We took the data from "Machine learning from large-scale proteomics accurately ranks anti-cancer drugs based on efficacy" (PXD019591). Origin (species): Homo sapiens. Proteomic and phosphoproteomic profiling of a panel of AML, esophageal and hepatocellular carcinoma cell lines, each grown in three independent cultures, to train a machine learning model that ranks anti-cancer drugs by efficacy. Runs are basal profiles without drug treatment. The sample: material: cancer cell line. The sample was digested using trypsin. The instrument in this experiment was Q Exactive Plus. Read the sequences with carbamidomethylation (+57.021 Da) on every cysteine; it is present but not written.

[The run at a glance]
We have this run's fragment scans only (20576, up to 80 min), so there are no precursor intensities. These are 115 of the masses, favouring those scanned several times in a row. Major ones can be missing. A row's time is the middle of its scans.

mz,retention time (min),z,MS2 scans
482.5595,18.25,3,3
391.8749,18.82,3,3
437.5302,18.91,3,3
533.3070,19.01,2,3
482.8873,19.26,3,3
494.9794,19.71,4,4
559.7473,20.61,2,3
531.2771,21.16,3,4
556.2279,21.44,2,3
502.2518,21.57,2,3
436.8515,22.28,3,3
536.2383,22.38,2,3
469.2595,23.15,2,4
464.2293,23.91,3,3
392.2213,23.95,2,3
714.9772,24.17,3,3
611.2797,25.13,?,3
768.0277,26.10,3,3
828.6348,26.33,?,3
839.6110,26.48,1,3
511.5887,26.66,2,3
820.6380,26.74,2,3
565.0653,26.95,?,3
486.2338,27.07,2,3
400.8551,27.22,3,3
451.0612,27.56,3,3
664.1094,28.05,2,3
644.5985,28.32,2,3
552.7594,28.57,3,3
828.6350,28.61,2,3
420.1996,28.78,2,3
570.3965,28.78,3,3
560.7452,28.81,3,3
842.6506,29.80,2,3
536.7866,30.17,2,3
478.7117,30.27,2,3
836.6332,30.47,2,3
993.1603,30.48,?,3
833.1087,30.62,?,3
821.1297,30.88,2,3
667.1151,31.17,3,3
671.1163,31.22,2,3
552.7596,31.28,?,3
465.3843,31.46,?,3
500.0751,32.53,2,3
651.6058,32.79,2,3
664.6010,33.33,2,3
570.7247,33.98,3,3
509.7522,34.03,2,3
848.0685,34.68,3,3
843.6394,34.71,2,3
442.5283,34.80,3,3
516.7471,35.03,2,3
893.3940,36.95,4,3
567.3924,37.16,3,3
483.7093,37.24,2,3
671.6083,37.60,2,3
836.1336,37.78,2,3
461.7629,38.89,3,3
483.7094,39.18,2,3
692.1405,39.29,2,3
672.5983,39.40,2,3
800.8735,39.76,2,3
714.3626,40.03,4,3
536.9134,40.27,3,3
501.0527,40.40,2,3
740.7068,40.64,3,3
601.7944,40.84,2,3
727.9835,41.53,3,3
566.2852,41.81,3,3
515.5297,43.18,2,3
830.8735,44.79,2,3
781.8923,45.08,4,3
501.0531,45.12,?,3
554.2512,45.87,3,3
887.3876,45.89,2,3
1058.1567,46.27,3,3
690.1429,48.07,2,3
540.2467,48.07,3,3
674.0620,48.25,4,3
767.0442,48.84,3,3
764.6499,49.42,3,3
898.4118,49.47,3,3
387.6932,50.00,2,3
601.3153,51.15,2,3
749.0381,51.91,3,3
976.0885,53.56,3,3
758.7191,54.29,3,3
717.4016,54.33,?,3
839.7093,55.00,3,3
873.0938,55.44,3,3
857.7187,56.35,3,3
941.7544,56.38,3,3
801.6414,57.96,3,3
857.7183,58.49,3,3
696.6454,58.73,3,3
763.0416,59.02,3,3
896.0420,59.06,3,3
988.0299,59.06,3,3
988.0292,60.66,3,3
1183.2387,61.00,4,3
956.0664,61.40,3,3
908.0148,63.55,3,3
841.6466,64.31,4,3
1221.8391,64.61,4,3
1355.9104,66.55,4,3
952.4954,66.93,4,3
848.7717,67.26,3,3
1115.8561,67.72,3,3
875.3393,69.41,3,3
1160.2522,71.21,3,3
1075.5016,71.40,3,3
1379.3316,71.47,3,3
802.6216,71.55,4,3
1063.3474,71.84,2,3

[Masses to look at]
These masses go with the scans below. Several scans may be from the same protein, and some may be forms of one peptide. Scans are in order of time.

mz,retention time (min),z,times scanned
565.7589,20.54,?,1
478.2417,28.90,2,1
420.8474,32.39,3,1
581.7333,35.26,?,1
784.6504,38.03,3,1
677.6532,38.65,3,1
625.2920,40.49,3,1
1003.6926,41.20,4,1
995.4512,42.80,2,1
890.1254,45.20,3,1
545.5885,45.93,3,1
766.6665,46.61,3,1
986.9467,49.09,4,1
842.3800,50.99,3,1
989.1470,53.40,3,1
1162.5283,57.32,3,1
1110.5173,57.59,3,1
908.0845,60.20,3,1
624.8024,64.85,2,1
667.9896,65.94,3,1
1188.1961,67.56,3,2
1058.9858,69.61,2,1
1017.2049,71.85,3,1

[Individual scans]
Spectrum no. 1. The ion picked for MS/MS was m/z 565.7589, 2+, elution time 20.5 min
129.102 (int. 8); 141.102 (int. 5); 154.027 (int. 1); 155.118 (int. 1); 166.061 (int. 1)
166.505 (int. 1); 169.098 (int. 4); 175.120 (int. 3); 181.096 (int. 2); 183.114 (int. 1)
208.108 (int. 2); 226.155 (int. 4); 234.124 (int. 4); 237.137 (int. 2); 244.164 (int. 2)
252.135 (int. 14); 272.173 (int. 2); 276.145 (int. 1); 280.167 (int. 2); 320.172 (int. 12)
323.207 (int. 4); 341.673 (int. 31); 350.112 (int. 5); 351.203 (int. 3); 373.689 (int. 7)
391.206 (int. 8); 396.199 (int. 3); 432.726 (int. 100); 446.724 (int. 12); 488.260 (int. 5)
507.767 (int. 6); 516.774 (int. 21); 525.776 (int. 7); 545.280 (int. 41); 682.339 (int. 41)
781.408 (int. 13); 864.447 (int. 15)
Fragment annotation: 175.120 y1 +R, 488.260 y6, 545.280 y7 +G, 682.339 y8 +H, 341.673 y8++, 781.408 y9 +V, 391.206 y9++, 169.098 b2 +AP, 350.112 b3 +T[Phospho], 864.447 y10-H3PO4, 432.726 y10-H3PO4++, 252.135 b3-H3PO4, 351.203 b4-H3PO4, 141.102 a2, 516.774 precursor-H3PO4++, 237.137 internal VH
Call: APT[Phospho]VHGGAGGAR (very strong)
Protein: Keratin, type I cytoskeletal 23 (KRT23, Q9C075) (or a close relative), a common contaminant

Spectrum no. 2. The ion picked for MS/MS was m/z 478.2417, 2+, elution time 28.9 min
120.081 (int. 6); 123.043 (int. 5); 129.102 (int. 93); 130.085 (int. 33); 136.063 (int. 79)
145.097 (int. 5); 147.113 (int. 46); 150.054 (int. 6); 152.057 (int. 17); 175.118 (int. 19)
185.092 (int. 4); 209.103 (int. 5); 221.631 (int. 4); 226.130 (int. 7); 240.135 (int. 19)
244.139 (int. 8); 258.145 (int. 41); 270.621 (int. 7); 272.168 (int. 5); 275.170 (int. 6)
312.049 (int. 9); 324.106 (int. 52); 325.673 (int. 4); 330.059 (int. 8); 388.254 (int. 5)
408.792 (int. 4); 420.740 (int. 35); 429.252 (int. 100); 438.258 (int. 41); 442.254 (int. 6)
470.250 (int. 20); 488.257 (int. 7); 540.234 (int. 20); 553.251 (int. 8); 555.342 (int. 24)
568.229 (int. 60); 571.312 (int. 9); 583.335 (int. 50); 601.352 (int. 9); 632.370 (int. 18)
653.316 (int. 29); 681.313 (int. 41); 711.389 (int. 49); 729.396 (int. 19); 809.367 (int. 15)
Fragment annotation: 147.113 y1 +K, 275.170 y2 +Q, 388.254 y3 +L, 632.370 y5 +PF, 324.106 b2 +RS[Phospho], 568.229 b4 +PF, 681.313 b5 +L, 809.367 b6 +Q, 129.102 y1-H2O, 130.085 y1-NH3, 258.145 y2-NH3, 226.130 b2-H3PO4, 470.250 b4-H3PO4, 583.335 b5-H3PO4, 711.389 b6-H3PO4, 540.234 a4, 653.316 a5, 429.252 precursor-H3PO4++, 120.081 Imm-F
Call: RS[Phospho]PFLQK (strong)
Protein: Drebrin-like protein (DBNL, Q9UJU6)

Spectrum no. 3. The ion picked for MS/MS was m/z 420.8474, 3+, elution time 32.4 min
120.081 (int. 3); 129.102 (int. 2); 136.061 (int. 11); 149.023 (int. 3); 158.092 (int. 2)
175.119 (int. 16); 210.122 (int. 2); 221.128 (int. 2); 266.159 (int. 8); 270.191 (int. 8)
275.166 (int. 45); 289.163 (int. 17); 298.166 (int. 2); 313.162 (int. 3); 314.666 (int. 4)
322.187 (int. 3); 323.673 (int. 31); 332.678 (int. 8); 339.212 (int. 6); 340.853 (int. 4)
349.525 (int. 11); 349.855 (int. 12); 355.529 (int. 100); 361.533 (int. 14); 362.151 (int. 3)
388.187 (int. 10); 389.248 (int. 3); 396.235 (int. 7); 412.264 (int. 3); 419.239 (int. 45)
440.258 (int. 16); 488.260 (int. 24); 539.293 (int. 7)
Fragment annotation: 175.119 y1 +R, 322.187 y2 +F, 419.239 y3 +P, 210.122 y3++, 362.151 y5++ +HS[Phospho], 270.191 b2 +RL, 158.092 y1-NH3, 488.260 y4-H3PO4, 313.162 y5-H3PO4++, 339.212 b3-H3PO4, 440.258 b4-H3PO4, 289.163 b5-H3PO4++, 388.187 precursor-H3PO4+++, 120.081 Imm-F
Call: RLS[Phospho]THS[Phospho]PFR (moderate); else RLST[Phospho]HS[Phospho]PFR (very weak)
The doubt is over which residue is modified.
Protein: Protein 4.1 (EPB41, P11171)

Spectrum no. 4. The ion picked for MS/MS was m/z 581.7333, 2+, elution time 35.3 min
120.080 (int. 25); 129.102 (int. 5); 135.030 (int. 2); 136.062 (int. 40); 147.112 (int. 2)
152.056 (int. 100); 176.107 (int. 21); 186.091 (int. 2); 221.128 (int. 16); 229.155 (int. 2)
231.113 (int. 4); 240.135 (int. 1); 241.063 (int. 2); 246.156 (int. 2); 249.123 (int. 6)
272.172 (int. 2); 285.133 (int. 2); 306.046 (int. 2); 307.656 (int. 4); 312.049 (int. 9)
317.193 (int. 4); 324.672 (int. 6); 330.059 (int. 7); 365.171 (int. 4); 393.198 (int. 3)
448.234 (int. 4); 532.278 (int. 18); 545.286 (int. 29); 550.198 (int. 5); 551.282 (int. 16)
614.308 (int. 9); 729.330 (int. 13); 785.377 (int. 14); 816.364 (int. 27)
Fragment annotation: 246.156 y2 +AR, 317.193 y3 +A, 448.234 y4 +M, 545.286 y5 +P, 249.123 b2 +FT, 614.308 y6-H3PO4, 307.656 y6-H3PO4++, 729.330 y7-H3PO4, 365.171 y7-H3PO4++, 816.364 y8-H3PO4, 231.113 b2-H2O, 221.128 a2, 120.080 Imm-F
Call: FTSDS[Phospho]PMAAR (very strong)
Protein: Smoothelin (SMTN, P53814)

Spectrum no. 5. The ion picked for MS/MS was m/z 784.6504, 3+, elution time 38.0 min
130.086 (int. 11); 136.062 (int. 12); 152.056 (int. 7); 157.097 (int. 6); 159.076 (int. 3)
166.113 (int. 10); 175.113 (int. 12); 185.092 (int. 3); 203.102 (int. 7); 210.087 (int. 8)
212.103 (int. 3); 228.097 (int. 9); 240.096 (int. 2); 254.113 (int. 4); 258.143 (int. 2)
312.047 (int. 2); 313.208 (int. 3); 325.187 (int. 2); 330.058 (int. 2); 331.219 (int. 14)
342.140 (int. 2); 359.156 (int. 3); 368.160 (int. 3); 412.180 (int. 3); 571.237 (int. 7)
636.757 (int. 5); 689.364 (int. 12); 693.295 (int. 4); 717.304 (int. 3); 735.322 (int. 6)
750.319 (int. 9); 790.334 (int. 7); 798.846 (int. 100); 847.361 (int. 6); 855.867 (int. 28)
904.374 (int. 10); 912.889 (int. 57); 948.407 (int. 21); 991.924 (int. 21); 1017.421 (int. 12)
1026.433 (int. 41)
Fragment annotation: 331.219 y2 +RR, 166.113 y2++, 735.322 y5 +ECD, 368.160 y5++, 571.237 y8++ +YQD, 636.757 y9++ +M, 693.295 y10++ +L, 750.319 y11++ +N, 798.846 y12++ +P, 855.867 y13++ +N, 912.889 y14++ +N, 948.407 y15++ +A, 991.924 y16++ +S, 203.102 b2 +TT, 313.208 y2-H2O, 717.304 y5-H2O, 790.334 y12-NH3++, 847.361 y13-NH3++, 904.374 y14-NH3++, 1026.433 y17-H3PO4++, 185.092 b2-H2O, 359.156 b4-H3PO4, 159.076 internal SA, 212.103 internal NP, 325.187 internal PNL
Call: TTS[Phospho]SANNPNLMYQDECDRR (strong)
Protein: Probable ATP-dependent RNA helicase DDX17 (DDX17, Q92841)

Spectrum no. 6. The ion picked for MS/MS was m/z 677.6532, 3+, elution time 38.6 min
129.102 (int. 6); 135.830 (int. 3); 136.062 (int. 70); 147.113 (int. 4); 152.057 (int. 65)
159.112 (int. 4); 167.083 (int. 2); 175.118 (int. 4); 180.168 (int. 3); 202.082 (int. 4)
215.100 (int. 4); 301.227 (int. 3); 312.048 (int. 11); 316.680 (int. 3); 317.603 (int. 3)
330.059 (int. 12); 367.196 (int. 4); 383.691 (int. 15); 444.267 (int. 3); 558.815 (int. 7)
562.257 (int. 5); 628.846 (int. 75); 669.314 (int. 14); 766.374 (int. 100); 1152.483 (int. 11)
Fragment annotation: 147.113 y1 +K, 367.196 y3 +GY, 669.314 y6 +SSQ, 766.374 y7 +P, 383.691 y7++, 1152.483 b11, 129.102 y1-H2O
Call: KVS[Phospho]PASSVDSNIPSSQGYK (weak); else KVSPASS[Phospho]VDSNIPSSQGYK (very weak); else KVSPAS[Phospho]SVDSNIPSSQGYK (very weak); else KVSPASSVDS[Phospho]NIPSSQGYK (very weak)
The doubt is over which residue is modified.
Protein: AF4/FMR2 family member 4 (AFF4, Q9UHB7)

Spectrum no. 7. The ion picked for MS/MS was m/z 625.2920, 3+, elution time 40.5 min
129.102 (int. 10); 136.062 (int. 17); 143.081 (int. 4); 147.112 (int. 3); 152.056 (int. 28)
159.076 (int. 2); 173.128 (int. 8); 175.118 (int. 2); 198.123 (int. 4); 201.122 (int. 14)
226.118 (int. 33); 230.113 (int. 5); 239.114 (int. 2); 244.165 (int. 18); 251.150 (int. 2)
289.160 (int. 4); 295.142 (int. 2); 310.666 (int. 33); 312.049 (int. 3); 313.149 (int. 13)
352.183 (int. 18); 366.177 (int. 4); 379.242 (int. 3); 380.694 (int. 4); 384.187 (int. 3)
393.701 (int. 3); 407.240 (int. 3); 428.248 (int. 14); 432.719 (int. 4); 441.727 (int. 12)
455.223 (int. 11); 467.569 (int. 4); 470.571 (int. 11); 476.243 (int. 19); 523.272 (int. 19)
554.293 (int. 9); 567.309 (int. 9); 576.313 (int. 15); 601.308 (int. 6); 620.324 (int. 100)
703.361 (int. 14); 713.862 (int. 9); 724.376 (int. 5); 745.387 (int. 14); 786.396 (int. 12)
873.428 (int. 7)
Fragment annotation: 175.118 y1 +R, 289.160 y2 +N, 523.272 y4 +PH, 620.324 y5 +P, 310.666 y5++, 201.122 b2 +LS, 703.361 y6-H3PO4, 352.183 y6-H3PO4++, 173.128 a2, 143.081 internal AA, 159.076 internal SA, 198.123 internal PQ-CO, 226.118 internal PQ, 230.113 internal SAA, 313.149 internal PQS, 384.187 internal PQSA, 455.223 internal PQSAA, 554.293 internal PQSAAV
Call: LSMPQSAAVSTT[Phospho]PPHNR (moderate); else LSMPQSAAVS[Phospho]TTPPHNR (very weak); else LSMPQS[Phospho]AAVSTTPPHNR (very weak)
The doubt is over which residue is modified.
Protein: Ral GTPase-activating protein subunit beta (RALGAPB, Q86X10)

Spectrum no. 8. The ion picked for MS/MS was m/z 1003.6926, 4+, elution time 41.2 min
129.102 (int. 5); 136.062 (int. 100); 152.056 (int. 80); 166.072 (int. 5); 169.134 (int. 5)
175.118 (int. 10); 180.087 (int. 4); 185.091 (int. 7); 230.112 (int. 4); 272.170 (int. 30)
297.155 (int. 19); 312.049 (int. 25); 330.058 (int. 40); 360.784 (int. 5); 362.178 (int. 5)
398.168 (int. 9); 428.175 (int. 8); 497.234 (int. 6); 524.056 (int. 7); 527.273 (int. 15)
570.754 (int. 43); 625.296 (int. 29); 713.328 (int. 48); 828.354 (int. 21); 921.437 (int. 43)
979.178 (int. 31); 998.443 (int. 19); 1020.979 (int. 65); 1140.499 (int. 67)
Fragment annotation: 175.118 y1 +R, 527.273 y5, 713.328 y7 +GE, 828.354 y8 +D, 1140.499 y11 +PSQ, 570.754 y11++, 1020.979 y20++, 998.443 y27+++, 497.234 b6, 625.296 b7 +Q, 921.437 b10 +PAQ, 169.134 a2, 185.091 internal PS, 297.155 internal QPA, 398.168 internal PGGGE, 428.175 internal PSQD
Call: VPGGGEQPAQPNGWQYHS[Phospho]PSRPGSTAFPSQDGETGGHR picked at isotope +1 (moderate); else VPGGGEQPAQPN[Deamidated]GWQY[Phospho]HSPSRPGSTAFPSQDGETGGHR (very weak)
Protein: Pleckstrin homology domain-containing family A member 6 (PLEKHA6, Q9Y2H5), if the peptide is right

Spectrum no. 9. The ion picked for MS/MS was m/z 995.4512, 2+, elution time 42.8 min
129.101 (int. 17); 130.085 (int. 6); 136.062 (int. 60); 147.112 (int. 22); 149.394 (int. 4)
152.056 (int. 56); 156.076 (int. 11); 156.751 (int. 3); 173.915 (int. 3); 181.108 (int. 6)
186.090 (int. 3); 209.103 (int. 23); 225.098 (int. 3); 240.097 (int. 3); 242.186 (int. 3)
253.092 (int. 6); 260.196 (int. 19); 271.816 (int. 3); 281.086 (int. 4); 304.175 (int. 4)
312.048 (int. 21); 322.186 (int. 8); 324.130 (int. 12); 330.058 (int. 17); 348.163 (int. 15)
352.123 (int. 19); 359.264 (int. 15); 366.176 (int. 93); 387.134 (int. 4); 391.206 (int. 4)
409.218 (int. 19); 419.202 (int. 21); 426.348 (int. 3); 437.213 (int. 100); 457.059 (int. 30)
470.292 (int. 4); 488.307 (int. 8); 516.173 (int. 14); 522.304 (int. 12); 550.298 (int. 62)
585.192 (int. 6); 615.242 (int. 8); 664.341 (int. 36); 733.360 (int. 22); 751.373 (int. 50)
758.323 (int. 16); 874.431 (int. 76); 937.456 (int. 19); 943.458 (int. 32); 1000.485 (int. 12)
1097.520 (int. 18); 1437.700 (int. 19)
Fragment annotation: 147.112 y1 +K, 260.196 y2 +I, 359.264 y3 +V, 488.307 y4 +E, 874.431 y7 +PCE, 366.176 b3 +LDH, 437.213 b4 +A, 550.298 b5 +L, 664.341 b6 +N, 751.373 b7 +S, 129.101 y1-H2O, 130.085 y1-NH3, 242.186 y2-H2O, 470.292 y4-H2O, 943.458 y8-H3PO4, 348.163 b3-H2O, 419.202 b4-H2O, 733.360 b7-H2O, 409.218 a4, 522.304 a5, 181.108 internal HA-CO, 209.103 internal HA, 225.098 internal DH-CO, 253.092 internal DH, 322.186 internal HAL, 324.130 internal DHA, 387.134 internal PCE, 516.173 internal PCEE, 615.242 internal PCEEV
Call: LDHALNSPTS[Phospho]PCEEVIK (strong); else LDHALNSPT[Phospho]SPCEEVIK (very weak)
The doubt is over which residue is modified.
Protein: Phytanoyl-CoA hydroxylase-interacting protein-like (PHYHIPL, Q96FC7)

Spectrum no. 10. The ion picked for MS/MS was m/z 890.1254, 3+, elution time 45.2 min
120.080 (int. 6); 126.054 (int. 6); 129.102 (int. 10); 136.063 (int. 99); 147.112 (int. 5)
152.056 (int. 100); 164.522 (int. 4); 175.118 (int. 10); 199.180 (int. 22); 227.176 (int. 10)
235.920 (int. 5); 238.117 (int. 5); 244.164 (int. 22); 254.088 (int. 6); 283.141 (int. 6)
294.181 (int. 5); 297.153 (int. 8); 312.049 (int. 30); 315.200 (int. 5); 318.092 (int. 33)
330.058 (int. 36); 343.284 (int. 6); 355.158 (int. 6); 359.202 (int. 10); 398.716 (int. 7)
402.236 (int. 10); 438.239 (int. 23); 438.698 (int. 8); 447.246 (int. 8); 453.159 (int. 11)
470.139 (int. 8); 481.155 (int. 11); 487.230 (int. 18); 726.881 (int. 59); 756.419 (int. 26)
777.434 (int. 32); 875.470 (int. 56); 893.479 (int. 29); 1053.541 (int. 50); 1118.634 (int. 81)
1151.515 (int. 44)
Fragment annotation: nothing assigned
Call: unknown

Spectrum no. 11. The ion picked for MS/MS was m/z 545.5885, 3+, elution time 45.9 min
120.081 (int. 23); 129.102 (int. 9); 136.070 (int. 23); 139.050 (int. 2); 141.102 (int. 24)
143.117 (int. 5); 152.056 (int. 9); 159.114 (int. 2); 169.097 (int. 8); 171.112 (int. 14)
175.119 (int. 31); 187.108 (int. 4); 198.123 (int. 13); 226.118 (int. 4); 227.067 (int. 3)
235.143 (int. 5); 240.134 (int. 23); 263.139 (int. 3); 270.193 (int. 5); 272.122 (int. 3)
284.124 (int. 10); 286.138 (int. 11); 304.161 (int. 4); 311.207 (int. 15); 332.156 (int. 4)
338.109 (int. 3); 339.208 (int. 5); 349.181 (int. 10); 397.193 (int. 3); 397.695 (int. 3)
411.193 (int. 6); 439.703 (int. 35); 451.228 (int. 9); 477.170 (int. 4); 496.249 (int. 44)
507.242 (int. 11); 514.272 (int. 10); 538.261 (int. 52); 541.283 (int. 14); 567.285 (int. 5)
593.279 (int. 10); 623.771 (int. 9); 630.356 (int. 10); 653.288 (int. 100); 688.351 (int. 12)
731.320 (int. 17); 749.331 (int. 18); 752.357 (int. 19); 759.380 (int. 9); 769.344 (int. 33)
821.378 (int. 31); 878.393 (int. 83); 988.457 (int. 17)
Fragment annotation: 175.119 y1 +R, 349.181 y3 +SS, 496.249 y4 +F, 567.285 y5 +A, 769.344 y7 +DS, 270.193 b2 +RL, 593.279 b5 +S[Phospho]GV, 332.156 y3-NH3, 731.320 y14-NH3++, 339.208 b3-H3PO4, 749.331 b7-H2O, 338.109 internal LS[Phospho]G, 120.081 Imm-F
Call: RLS[Phospho]GVSSVDSAFSSR (strong); else RLSGVS[Phospho]SVDSAFSSR (very weak)
The doubt is over which residue is modified.
Protein: Receptor-interacting serine/threonine-protein kinase 4 (RIPK4, P57078)

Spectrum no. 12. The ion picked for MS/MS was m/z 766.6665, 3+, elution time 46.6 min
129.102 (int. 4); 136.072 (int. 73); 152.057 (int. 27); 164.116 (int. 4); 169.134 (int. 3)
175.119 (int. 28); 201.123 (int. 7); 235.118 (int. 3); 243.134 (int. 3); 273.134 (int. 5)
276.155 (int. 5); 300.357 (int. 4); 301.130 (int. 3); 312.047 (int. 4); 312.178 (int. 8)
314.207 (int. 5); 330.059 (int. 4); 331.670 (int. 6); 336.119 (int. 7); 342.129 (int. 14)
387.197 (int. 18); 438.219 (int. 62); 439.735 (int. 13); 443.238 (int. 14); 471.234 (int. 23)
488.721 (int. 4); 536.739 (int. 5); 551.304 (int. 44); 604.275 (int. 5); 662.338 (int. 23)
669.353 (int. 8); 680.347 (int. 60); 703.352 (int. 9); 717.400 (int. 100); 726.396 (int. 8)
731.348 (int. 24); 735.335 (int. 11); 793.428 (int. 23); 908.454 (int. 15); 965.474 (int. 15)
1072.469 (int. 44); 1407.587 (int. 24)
Fragment annotation: 175.119 y1 +R, 312.178 y2 +H, 471.234 b4, 731.348 b6 +PY, 1072.469 b9 +PED, 536.739 b9++, 1407.587 b12 +YGD, 438.219 y4-H3PO4, 551.304 y5-H3PO4, 276.155 y5-H3PO4++, 680.347 y6-H3PO4, 793.428 y7-H3PO4, 908.454 y8-H3PO4, 965.474 y9-H3PO4, 735.335 y13-H3PO4++, 443.238 a4, 703.352 a6, 235.118 internal HP, 243.134 internal IE, 273.134 internal YH-CO, 301.130 internal YH, 336.119 internal DYG, 342.129 internal PED
Call: VAYHPYPEDYGDIEIGS[Phospho]HR (very strong)
Protein: Insulin receptor substrate 2 (IRS2, Q9Y4H2)

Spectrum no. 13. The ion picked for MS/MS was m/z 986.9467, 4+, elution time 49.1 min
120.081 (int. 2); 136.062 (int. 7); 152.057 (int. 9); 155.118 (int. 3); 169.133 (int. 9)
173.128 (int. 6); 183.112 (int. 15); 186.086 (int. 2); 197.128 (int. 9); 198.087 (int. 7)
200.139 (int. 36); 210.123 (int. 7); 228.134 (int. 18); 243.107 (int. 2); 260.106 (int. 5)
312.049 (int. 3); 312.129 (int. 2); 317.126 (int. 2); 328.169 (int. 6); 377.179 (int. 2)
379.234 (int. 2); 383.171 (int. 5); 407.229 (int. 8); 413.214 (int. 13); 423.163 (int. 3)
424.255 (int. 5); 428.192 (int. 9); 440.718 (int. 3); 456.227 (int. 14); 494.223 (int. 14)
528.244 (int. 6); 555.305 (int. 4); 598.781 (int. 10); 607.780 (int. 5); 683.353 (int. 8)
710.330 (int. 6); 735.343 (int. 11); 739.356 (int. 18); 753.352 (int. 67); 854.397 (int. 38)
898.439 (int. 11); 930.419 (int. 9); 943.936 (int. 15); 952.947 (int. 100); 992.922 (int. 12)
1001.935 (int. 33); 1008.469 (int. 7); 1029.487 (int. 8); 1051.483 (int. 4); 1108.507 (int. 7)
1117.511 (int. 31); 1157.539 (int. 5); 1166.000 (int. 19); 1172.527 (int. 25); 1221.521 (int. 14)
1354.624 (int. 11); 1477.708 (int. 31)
Fragment annotation: 413.214 y3 +HEK, 528.244 y4 +D, 753.352 y6 +PQ, 377.179 y6++, 854.397 y7 +T, 1477.708 y13, 739.356 y13++, 1001.935 y18++, 228.134 b2 +QV, 424.255 b4 +PV, 683.353 b6 +MQ, 898.439 b9 +GTG, 1029.487 b10 +M, 1157.539 b11 +Q, 735.343 y6-H2O, 952.947 y18-H3PO4++, 992.922 y18-H2O++, 1117.511 y22-H3PO4++, 1221.521 y23-H2O++, 210.123 b2-H2O, 407.229 b4-NH3, 1354.624 b14-H2O, 200.139 a2, 169.133 internal VP-CO, 186.086 internal QG, 197.128 internal VP, 243.107 internal QN, 260.106 internal MQ, 317.126 internal MQG, 328.169 internal PVM, 456.227 internal PVMQ, 120.081 Imm-F
Call: QVPVMQGTGMQGASIQGGSQPGGFS[Phospho]PGQNQVTPQDHEK (strong)
Protein: Cleavage stimulation factor subunit 2 (CSTF2, P33240)

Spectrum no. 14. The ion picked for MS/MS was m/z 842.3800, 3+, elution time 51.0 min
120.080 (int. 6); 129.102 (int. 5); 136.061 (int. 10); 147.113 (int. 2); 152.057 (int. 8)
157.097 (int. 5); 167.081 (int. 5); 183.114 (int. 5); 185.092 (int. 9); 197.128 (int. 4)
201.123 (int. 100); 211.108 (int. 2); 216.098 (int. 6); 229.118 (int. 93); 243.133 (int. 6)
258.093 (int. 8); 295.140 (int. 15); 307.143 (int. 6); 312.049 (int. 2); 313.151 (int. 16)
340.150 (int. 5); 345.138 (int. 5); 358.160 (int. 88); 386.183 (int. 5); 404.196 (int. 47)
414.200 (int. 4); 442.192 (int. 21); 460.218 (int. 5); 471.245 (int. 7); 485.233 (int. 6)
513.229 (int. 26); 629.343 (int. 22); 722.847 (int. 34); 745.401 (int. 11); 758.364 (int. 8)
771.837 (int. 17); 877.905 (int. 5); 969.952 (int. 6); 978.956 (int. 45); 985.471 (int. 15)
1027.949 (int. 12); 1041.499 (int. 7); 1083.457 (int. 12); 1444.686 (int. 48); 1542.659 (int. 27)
Fragment annotation: 147.113 y1 +K, 307.143 y2 +C, 404.196 y3 +P, 629.343 y5 +PK, 1083.457 y9, 1542.659 y13, 771.837 y13++, 1027.949 y18++, 229.118 b2 +DL, 358.160 b3 +E, 471.245 b4 +L, 129.102 y1-H2O, 386.183 y3-H2O, 985.471 y9-H3PO4, 1444.686 y13-H3PO4, 722.847 y13-H3PO4++, 758.364 y14-H3PO4++, 978.956 y18-H3PO4++, 211.108 b2-H2O, 340.150 b3-H2O, 201.123 a2, 157.097 internal PS-CO, 167.081 internal PS-H2O, 185.092 internal PS, 216.098 internal SQ, 243.133 internal LE, 258.093 internal PC, 295.140 internal PSQ-H2O, 313.151 internal PSQ, 345.138 internal SQE, 442.192 internal PSQE, 460.218 internal PSFQ, 513.229 internal PSQEA, 120.080 Imm-F
Call: DLELPSQEAPSFQGTES[Phospho]PKPCK (strong); else DLELPSQEAPSFQGT[Phospho]ESPKPCK (very weak)
The doubt is over which residue is modified.
Protein: Inactive rhomboid protein 2 (RHBDF2, Q6PJF5)

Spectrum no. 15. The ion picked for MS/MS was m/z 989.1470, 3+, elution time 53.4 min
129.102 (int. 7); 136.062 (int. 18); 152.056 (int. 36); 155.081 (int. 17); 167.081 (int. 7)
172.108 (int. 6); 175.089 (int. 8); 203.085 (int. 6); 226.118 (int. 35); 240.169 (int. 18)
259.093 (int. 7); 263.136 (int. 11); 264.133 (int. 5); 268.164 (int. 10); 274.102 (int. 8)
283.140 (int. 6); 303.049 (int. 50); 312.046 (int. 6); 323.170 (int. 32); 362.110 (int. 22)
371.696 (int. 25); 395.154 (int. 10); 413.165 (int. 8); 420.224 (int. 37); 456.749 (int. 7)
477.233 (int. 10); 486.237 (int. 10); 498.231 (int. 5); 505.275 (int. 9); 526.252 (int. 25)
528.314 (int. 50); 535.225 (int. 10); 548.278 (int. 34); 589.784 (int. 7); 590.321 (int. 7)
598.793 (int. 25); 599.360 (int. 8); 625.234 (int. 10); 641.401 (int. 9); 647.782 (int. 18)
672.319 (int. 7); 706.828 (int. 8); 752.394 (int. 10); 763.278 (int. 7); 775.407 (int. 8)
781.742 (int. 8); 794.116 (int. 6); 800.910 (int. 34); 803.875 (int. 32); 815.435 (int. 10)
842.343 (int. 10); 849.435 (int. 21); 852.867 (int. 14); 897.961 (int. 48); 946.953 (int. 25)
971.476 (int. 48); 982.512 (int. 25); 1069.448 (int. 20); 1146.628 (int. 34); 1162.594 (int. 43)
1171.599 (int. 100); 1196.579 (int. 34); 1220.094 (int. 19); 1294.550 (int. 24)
Fragment annotation: 1069.448 y9, 535.225 y9++, 1294.550 y11 +PQ, 647.782 y11++, 946.953 y17++, 259.093 b2 +EE, 413.165 b4 +PG, 526.252 b5 +L, 971.476 y9-H3PO4, 486.237 y9-H3PO4++, 1196.579 y11-H3PO4, 598.793 y11-H3PO4++, 752.394 y14-H3PO4++, 800.910 y15-H3PO4++, 849.435 y16-H3PO4++, 897.961 y17-H3PO4++, 1171.599 y22-H3PO4++, 395.154 b4-H2O, 268.164 internal PGL, 283.140 internal QPG, 323.170 internal PPQ, 420.224 internal PPQP, 548.278 internal PPQPQ
Call: EEPGLPPQPQPPPPPLPQPGDKS[Phospho]SWGR (weak); else EEPGLPPQPQPPPPPLPQPGDKSS[Phospho]WGR (weak)
The doubt is over which residue is modified.
Protein: Insulin receptor substrate 2 (IRS2, Q9Y4H2)

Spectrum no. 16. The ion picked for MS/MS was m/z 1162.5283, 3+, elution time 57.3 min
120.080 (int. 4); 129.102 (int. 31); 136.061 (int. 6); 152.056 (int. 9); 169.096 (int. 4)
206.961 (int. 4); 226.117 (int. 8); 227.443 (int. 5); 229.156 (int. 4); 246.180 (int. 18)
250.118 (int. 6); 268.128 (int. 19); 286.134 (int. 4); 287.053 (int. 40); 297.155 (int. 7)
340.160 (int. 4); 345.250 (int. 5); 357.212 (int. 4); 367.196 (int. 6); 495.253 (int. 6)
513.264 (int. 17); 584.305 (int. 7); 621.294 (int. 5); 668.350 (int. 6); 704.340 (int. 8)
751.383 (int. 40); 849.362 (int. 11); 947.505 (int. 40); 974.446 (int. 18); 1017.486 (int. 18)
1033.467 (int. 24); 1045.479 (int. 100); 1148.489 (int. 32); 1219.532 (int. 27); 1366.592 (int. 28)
Fragment annotation: 246.180 y2 +KV, 345.250 y3 +V, 704.340 y6 +DDE, 1033.467 y9 +AEE, 1148.489 y10 +D, 1219.532 y11 +A, 1366.592 y12 +F, 169.096 b2 +AP, 297.155 b3 +Q, 668.350 b7, 849.362 b8 +T[Phospho], 1045.479 b10 +PV, 229.156 y2-NH3, 751.383 b8-H3PO4, 947.505 b10-H3PO4, 1017.486 a10, 226.117 internal PQ, 357.212 internal EVK, 513.264 internal PSTVQ, 584.305 internal PSTVQA, 120.080 Imm-F
Call: APQAGSRT[Phospho]PVPSTVQANTFEFADAEEDDEVKV (moderate); else APQAGS[Phospho]RTPVPSTVQANTFEFADAEEDDEVKV (very weak)
The doubt is over which residue is modified.
Protein: Cdc42 effector protein 1 (CDC42EP1, Q00587)

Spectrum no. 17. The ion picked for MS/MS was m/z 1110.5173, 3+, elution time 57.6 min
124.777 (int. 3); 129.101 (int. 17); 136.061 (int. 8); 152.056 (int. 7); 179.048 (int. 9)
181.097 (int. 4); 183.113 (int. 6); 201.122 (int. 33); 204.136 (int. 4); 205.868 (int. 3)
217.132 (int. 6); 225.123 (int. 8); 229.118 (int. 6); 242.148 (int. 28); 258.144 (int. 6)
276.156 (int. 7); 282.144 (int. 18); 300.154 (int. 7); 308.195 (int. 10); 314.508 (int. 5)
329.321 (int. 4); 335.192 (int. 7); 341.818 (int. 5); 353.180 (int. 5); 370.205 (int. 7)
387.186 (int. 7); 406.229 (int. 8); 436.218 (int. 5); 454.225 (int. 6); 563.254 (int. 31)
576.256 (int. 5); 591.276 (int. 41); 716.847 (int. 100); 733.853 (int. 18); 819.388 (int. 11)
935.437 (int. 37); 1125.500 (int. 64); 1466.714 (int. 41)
Fragment annotation: 335.192 y3 +TSK, 406.229 y4 +A, 935.437 y9, 1466.714 y14, 733.853 y14++, 229.118 b2 +EV, 300.154 b3 +A, 129.101 y1-H2O, 819.388 y16-NH3++, 282.144 b3-H2O, 353.180 b4-H2O, 454.225 b5-H2O, 201.122 a2, 242.148 internal VAA
Call: EVAATEEDVTRLPS[Phospho]PTSPFSSLSQDQAATSK (very weak); else EVAATEEDVTRLPSPTS[Phospho]PFSSLSQDQAATSK (very weak)
The doubt is over which residue is modified.
Protein: LIM domain only protein 7 (LMO7, Q8WWI1), if the peptide is right

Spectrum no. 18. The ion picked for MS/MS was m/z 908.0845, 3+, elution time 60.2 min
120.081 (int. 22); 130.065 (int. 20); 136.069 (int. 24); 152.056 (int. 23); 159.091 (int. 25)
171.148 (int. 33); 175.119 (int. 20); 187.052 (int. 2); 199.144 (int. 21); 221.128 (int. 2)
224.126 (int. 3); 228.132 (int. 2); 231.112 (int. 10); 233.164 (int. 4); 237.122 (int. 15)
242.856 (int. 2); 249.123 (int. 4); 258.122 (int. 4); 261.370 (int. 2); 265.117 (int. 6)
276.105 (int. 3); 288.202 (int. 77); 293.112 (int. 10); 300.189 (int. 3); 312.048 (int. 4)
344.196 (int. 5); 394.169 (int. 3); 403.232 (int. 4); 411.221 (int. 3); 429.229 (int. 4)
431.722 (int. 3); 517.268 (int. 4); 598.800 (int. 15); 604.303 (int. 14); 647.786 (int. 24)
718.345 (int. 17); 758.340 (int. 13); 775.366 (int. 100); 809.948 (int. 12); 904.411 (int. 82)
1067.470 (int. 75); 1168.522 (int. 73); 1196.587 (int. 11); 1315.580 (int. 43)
Fragment annotation: 175.119 y1 +R, 288.202 y2 +I, 403.232 y3 +D, 517.268 y4 +N, 604.303 y5 +S, 718.345 y6 +N, 775.366 y7 +G, 904.411 y8 +E, 1067.470 y9 +Y, 1168.522 y10 +T, 1315.580 y11 +F, 199.144 b2 +VV, 300.189 b3 +T, 429.229 b4 +E, 647.786 b11++, 758.340 y7-NH3, 411.221 b4-H2O, 1196.587 b11-H3PO4, 598.800 b11-H3PO4++, 171.148 a2, 221.128 internal FT-CO, 231.112 internal FT-H2O, 237.122 internal TY-CO, 249.123 internal FT, 258.122 internal WA, 265.117 internal TY, 293.112 internal YE, 120.081 Imm-F, 159.091 Imm-W
Call: VVTEKS[Phospho]PTDWALFTYEGNSNDIR (strong); else VVTEKSPT[Phospho]DWALFTYEGNSNDIR (very weak)
The doubt is over which residue is modified.
Protein: Drebrin-like protein (DBNL, Q9UJU6)

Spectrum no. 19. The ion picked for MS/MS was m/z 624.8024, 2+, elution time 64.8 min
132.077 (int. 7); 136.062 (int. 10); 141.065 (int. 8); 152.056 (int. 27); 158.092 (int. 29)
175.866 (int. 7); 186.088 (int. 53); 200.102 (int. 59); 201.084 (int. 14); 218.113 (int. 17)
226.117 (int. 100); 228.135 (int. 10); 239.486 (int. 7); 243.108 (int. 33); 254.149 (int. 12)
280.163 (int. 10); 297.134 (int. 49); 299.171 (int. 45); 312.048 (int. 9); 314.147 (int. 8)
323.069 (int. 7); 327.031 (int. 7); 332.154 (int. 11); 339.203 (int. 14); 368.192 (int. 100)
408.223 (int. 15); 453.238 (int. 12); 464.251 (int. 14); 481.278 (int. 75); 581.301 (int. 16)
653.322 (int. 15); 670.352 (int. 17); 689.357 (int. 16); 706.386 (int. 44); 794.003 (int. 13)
Fragment annotation: 218.113 y2 +QA, 332.154 y3 +N, 670.352 y6 +PQL, 186.088 b2 +NA, 299.171 b3 +I, 200.102 y2-H2O, 201.084 y2-NH3, 314.147 y3-H2O, 653.322 y6-NH3, 368.192 b4-H3PO4, 481.278 b5-H3PO4, 706.386 b7-H3PO4, 158.092 a2, 226.117 internal PQ, 228.135 internal LN, 243.108 internal NQ, 339.203 internal LPQ, 581.301 internal PQLNQ
Call: NAIS[Phospho]LPQLNQA (very strong)
Protein: Cdc42 effector protein 1 (CDC42EP1, Q00587)

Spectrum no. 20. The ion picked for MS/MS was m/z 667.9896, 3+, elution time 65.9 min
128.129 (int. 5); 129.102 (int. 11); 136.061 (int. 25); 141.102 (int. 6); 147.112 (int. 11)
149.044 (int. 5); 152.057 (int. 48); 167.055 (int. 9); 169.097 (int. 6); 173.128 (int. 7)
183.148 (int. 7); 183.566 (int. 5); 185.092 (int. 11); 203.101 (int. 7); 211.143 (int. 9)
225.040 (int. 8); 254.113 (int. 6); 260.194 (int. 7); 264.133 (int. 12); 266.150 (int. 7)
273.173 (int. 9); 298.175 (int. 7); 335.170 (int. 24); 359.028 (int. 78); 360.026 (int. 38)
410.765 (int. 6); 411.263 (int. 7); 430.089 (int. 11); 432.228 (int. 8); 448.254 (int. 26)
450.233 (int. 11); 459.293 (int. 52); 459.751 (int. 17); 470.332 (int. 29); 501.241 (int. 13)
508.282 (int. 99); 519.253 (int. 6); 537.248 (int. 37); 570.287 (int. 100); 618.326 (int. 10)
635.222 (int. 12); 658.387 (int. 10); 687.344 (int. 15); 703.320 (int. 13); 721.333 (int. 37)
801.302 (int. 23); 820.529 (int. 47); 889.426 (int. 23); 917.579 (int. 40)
Fragment annotation: 147.112 y1 +K, 260.194 y2 +I, 470.332 y4 +PI, 459.751 y8++, 508.282 y9++ +P, 635.222 b6, 129.102 y1-H2O, 820.529 y8-H3PO4, 410.765 y8-H3PO4++, 917.579 y9-H3PO4, 459.293 y9-H3PO4++, 537.248 b6-H3PO4, 721.333 b8-H3PO4, 801.302 b8-H2O, 889.426 b10-H3PO4, 141.102 internal PA-CO, 169.097 internal PA, 183.148 internal PI-CO, 185.092 internal PS, 211.143 internal PI, 266.150 internal PPA, 450.233 internal PPAPS
Call: MAS[Phospho]PPAPSPAPPAIS[Phospho]PIIK (strong)
Protein: Cdc42 effector protein 1 (CDC42EP1, Q00587)

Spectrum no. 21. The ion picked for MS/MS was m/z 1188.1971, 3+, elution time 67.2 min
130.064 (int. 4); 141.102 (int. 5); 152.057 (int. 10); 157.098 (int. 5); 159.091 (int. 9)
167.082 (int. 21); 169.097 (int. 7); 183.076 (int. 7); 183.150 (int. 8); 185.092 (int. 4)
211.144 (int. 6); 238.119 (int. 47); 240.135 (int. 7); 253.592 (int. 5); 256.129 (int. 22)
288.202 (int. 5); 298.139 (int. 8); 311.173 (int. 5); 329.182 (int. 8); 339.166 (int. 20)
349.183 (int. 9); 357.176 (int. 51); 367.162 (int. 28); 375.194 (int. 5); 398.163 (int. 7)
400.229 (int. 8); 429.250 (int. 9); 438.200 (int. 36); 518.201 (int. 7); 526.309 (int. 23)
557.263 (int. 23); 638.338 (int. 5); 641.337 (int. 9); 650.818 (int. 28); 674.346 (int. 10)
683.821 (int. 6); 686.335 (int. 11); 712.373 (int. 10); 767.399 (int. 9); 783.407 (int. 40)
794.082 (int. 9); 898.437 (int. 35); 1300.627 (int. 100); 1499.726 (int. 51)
Fragment annotation: 288.202 y2 +LR, 526.309 y4 +TH, 641.337 y5 +D, 712.373 y6 +A, 783.407 y7 +A, 898.437 y8 +D, 1300.627 y12, 650.818 y12++, 686.335 y13++ +A, 1499.726 y15 +GA, 298.139 b3 +[Acetyl]-SAP, 767.399 b8, 183.076 b2-H2O, 367.162 b4-H2O, 438.200 b5-H2O, 141.102 internal AP-CO, 157.098 internal PS-CO, 167.082 internal PS-H2O, 169.097 internal AP, 183.150 internal PI-CO, 185.092 internal PS, 211.144 internal PI, 238.119 internal APS-H2O, 240.135 internal AAP, 256.129 internal APS, 311.173 internal AAPA, 357.176 internal PSAT, 429.250 internal PIFA, 159.091 Imm-W
Call: [Acetyl]-SAPSATPIFAPGENCS[Phospho]PAWGAAPAAYDAADTHLR (strong)
Protein: Guanidinoacetate N-methyltransferase (GAMT, Q14353)

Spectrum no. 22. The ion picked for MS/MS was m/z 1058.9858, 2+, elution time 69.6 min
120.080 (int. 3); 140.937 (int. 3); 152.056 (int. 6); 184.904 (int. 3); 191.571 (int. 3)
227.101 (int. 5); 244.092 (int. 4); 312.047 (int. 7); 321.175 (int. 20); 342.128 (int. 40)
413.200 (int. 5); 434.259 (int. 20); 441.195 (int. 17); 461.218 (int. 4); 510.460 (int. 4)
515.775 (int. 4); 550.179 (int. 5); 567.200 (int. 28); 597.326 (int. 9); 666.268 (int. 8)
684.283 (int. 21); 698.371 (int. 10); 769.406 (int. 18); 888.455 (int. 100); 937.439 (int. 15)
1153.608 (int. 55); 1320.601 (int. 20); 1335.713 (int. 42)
Fragment annotation: 321.175 y3 +SSK, 434.259 y4 +L, 597.326 y5 +Y, 698.371 y6 +T, 769.406 y7 +A, 1153.608 y11, 1320.601 y12 +S[Phospho], 937.439 y17++, 244.092 b2 +EN, 684.283 b6, 1335.713 y13-H3PO4, 888.455 y17-H3PO4++, 567.200 b5-H2O, 666.268 b6-H2O, 227.101 internal PE, 342.128 internal PED, 441.195 internal PEDV
Call: ENPEDVLS[Phospho]PTSVATYLSSK (very strong)
Protein: CDK5 regulatory subunit-associated protein 2 (CDK5RAP2, Q96SN8)

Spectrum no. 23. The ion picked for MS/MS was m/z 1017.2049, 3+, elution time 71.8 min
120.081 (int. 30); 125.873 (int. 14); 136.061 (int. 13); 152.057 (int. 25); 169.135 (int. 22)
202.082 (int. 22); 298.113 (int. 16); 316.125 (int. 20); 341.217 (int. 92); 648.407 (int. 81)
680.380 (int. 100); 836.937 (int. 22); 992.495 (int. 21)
Fragment annotation: 341.217 y3 +PPK, 648.407 y6 +PPL, 202.082 b2 +NS, 316.125 b3 +N, 298.113 b3-H2O
Call: NSNPVIAELSQAINSGTLLSKPS[Phospho]PPLPPK (very weak); else NSNPVIAELSQAINSGTLLS[Phospho]KPSPPLPPK (very weak); else NSNPVIAELSQAINS[Phospho]GTLLSKPSPPLPPK (very weak)
The doubt is over which residue is modified.
Protein: Phosphatase and actin regulator 4 (PHACTR4, Q8IZ21), if the peptide is right

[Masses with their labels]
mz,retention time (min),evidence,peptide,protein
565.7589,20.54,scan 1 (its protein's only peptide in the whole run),APT[Phospho]VHGGAGGAR,"KRT23 (or a close relative), a contaminant (rests on one peptide)"
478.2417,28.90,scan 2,RS[Phospho]PFLQK,DBNL
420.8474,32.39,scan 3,RLS[Phospho]THS[Phospho]PFR (site uncertain),EPB41
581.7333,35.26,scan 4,FTSDS[Phospho]PMAAR,SMTN
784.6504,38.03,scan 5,TTS[Phospho]SANNPNLMYQDECDRR,DDX17
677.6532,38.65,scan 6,KVS[Phospho]PASSVDSNIPSSQGYK (site uncertain),AFF4
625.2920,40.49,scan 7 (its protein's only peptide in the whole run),LSMPQSAAVSTT[Phospho]PPHNR (site uncertain),RALGAPB (rests on one peptide)
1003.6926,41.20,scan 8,VPGGGEQPAQPNGWQYHS[Phospho]PSRPGSTAFPSQDGETGGHR picked at isotope +1 (uncertain),"PLEKHA6, if the peptide is right"
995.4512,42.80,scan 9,LDHALNSPTS[Phospho]PCEEVIK (site uncertain),PHYHIPL
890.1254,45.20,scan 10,unknown,-
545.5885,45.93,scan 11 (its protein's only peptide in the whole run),RLS[Phospho]GVSSVDSAFSSR (site uncertain),RIPK4 (rests on one peptide)
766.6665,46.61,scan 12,VAYHPYPEDYGDIEIGS[Phospho]HR,IRS2
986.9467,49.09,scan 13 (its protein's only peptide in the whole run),QVPVMQGTGMQGASIQGGSQPGGFS[Phospho]PGQNQVTPQDHEK,CSTF2 (rests on one peptide)
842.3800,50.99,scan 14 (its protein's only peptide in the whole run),DLELPSQEAPSFQGTES[Phospho]PKPCK (site uncertain),RHBDF2 (rests on one peptide)
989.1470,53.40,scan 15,EEPGLPPQPQPPPPPLPQPGDKS[Phospho]SWGR (site uncertain),IRS2
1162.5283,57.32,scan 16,APQAGSRT[Phospho]PVPSTVQANTFEFADAEEDDEVKV (site uncertain),CDC42EP1
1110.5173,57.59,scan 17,EVAATEEDVTRLPS[Phospho]PTSPFSSLSQDQAATSK (only a guess),"LMO7, if the peptide is right"
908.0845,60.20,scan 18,VVTEKS[Phospho]PTDWALFTYEGNSNDIR (site uncertain),DBNL
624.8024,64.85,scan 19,NAIS[Phospho]LPQLNQA,CDC42EP1
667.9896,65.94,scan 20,MAS[Phospho]PPAPSPAPPAIS[Phospho]PIIK,CDC42EP1
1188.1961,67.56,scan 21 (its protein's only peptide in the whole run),[Acetyl]-SAPSATPIFAPGENCS[Phospho]PAWGAAPAAYDAADTHLR,GAMT (rests on one peptide)
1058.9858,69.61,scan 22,ENPEDVLS[Phospho]PTSVATYLSSK,CDK5RAP2
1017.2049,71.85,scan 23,NSNPVIAELSQAINSGTLLSKPS[Phospho]PPLPPK (only a guess),"PHACTR4, if the peptide is right"

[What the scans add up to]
- Scans 2 and 18: 2 peptides of Drebrin-like protein (DBNL, Q9UJU6). These scans cover residues 19-41 and 282-288 of its 430 residues.
- Scans 12 and 15: 2 peptides of Insulin receptor substrate 2 (IRS2, Q9Y4H2). These scans cover residues 623-641 and 1260-1286 of its 1338 residues.
- Scans 16, 19 and 20: 3 peptides of Cdc42 effector protein 1 (CDC42EP1, Q00587). These scans cover residues 99-128 and 360-391 of its 391 residues.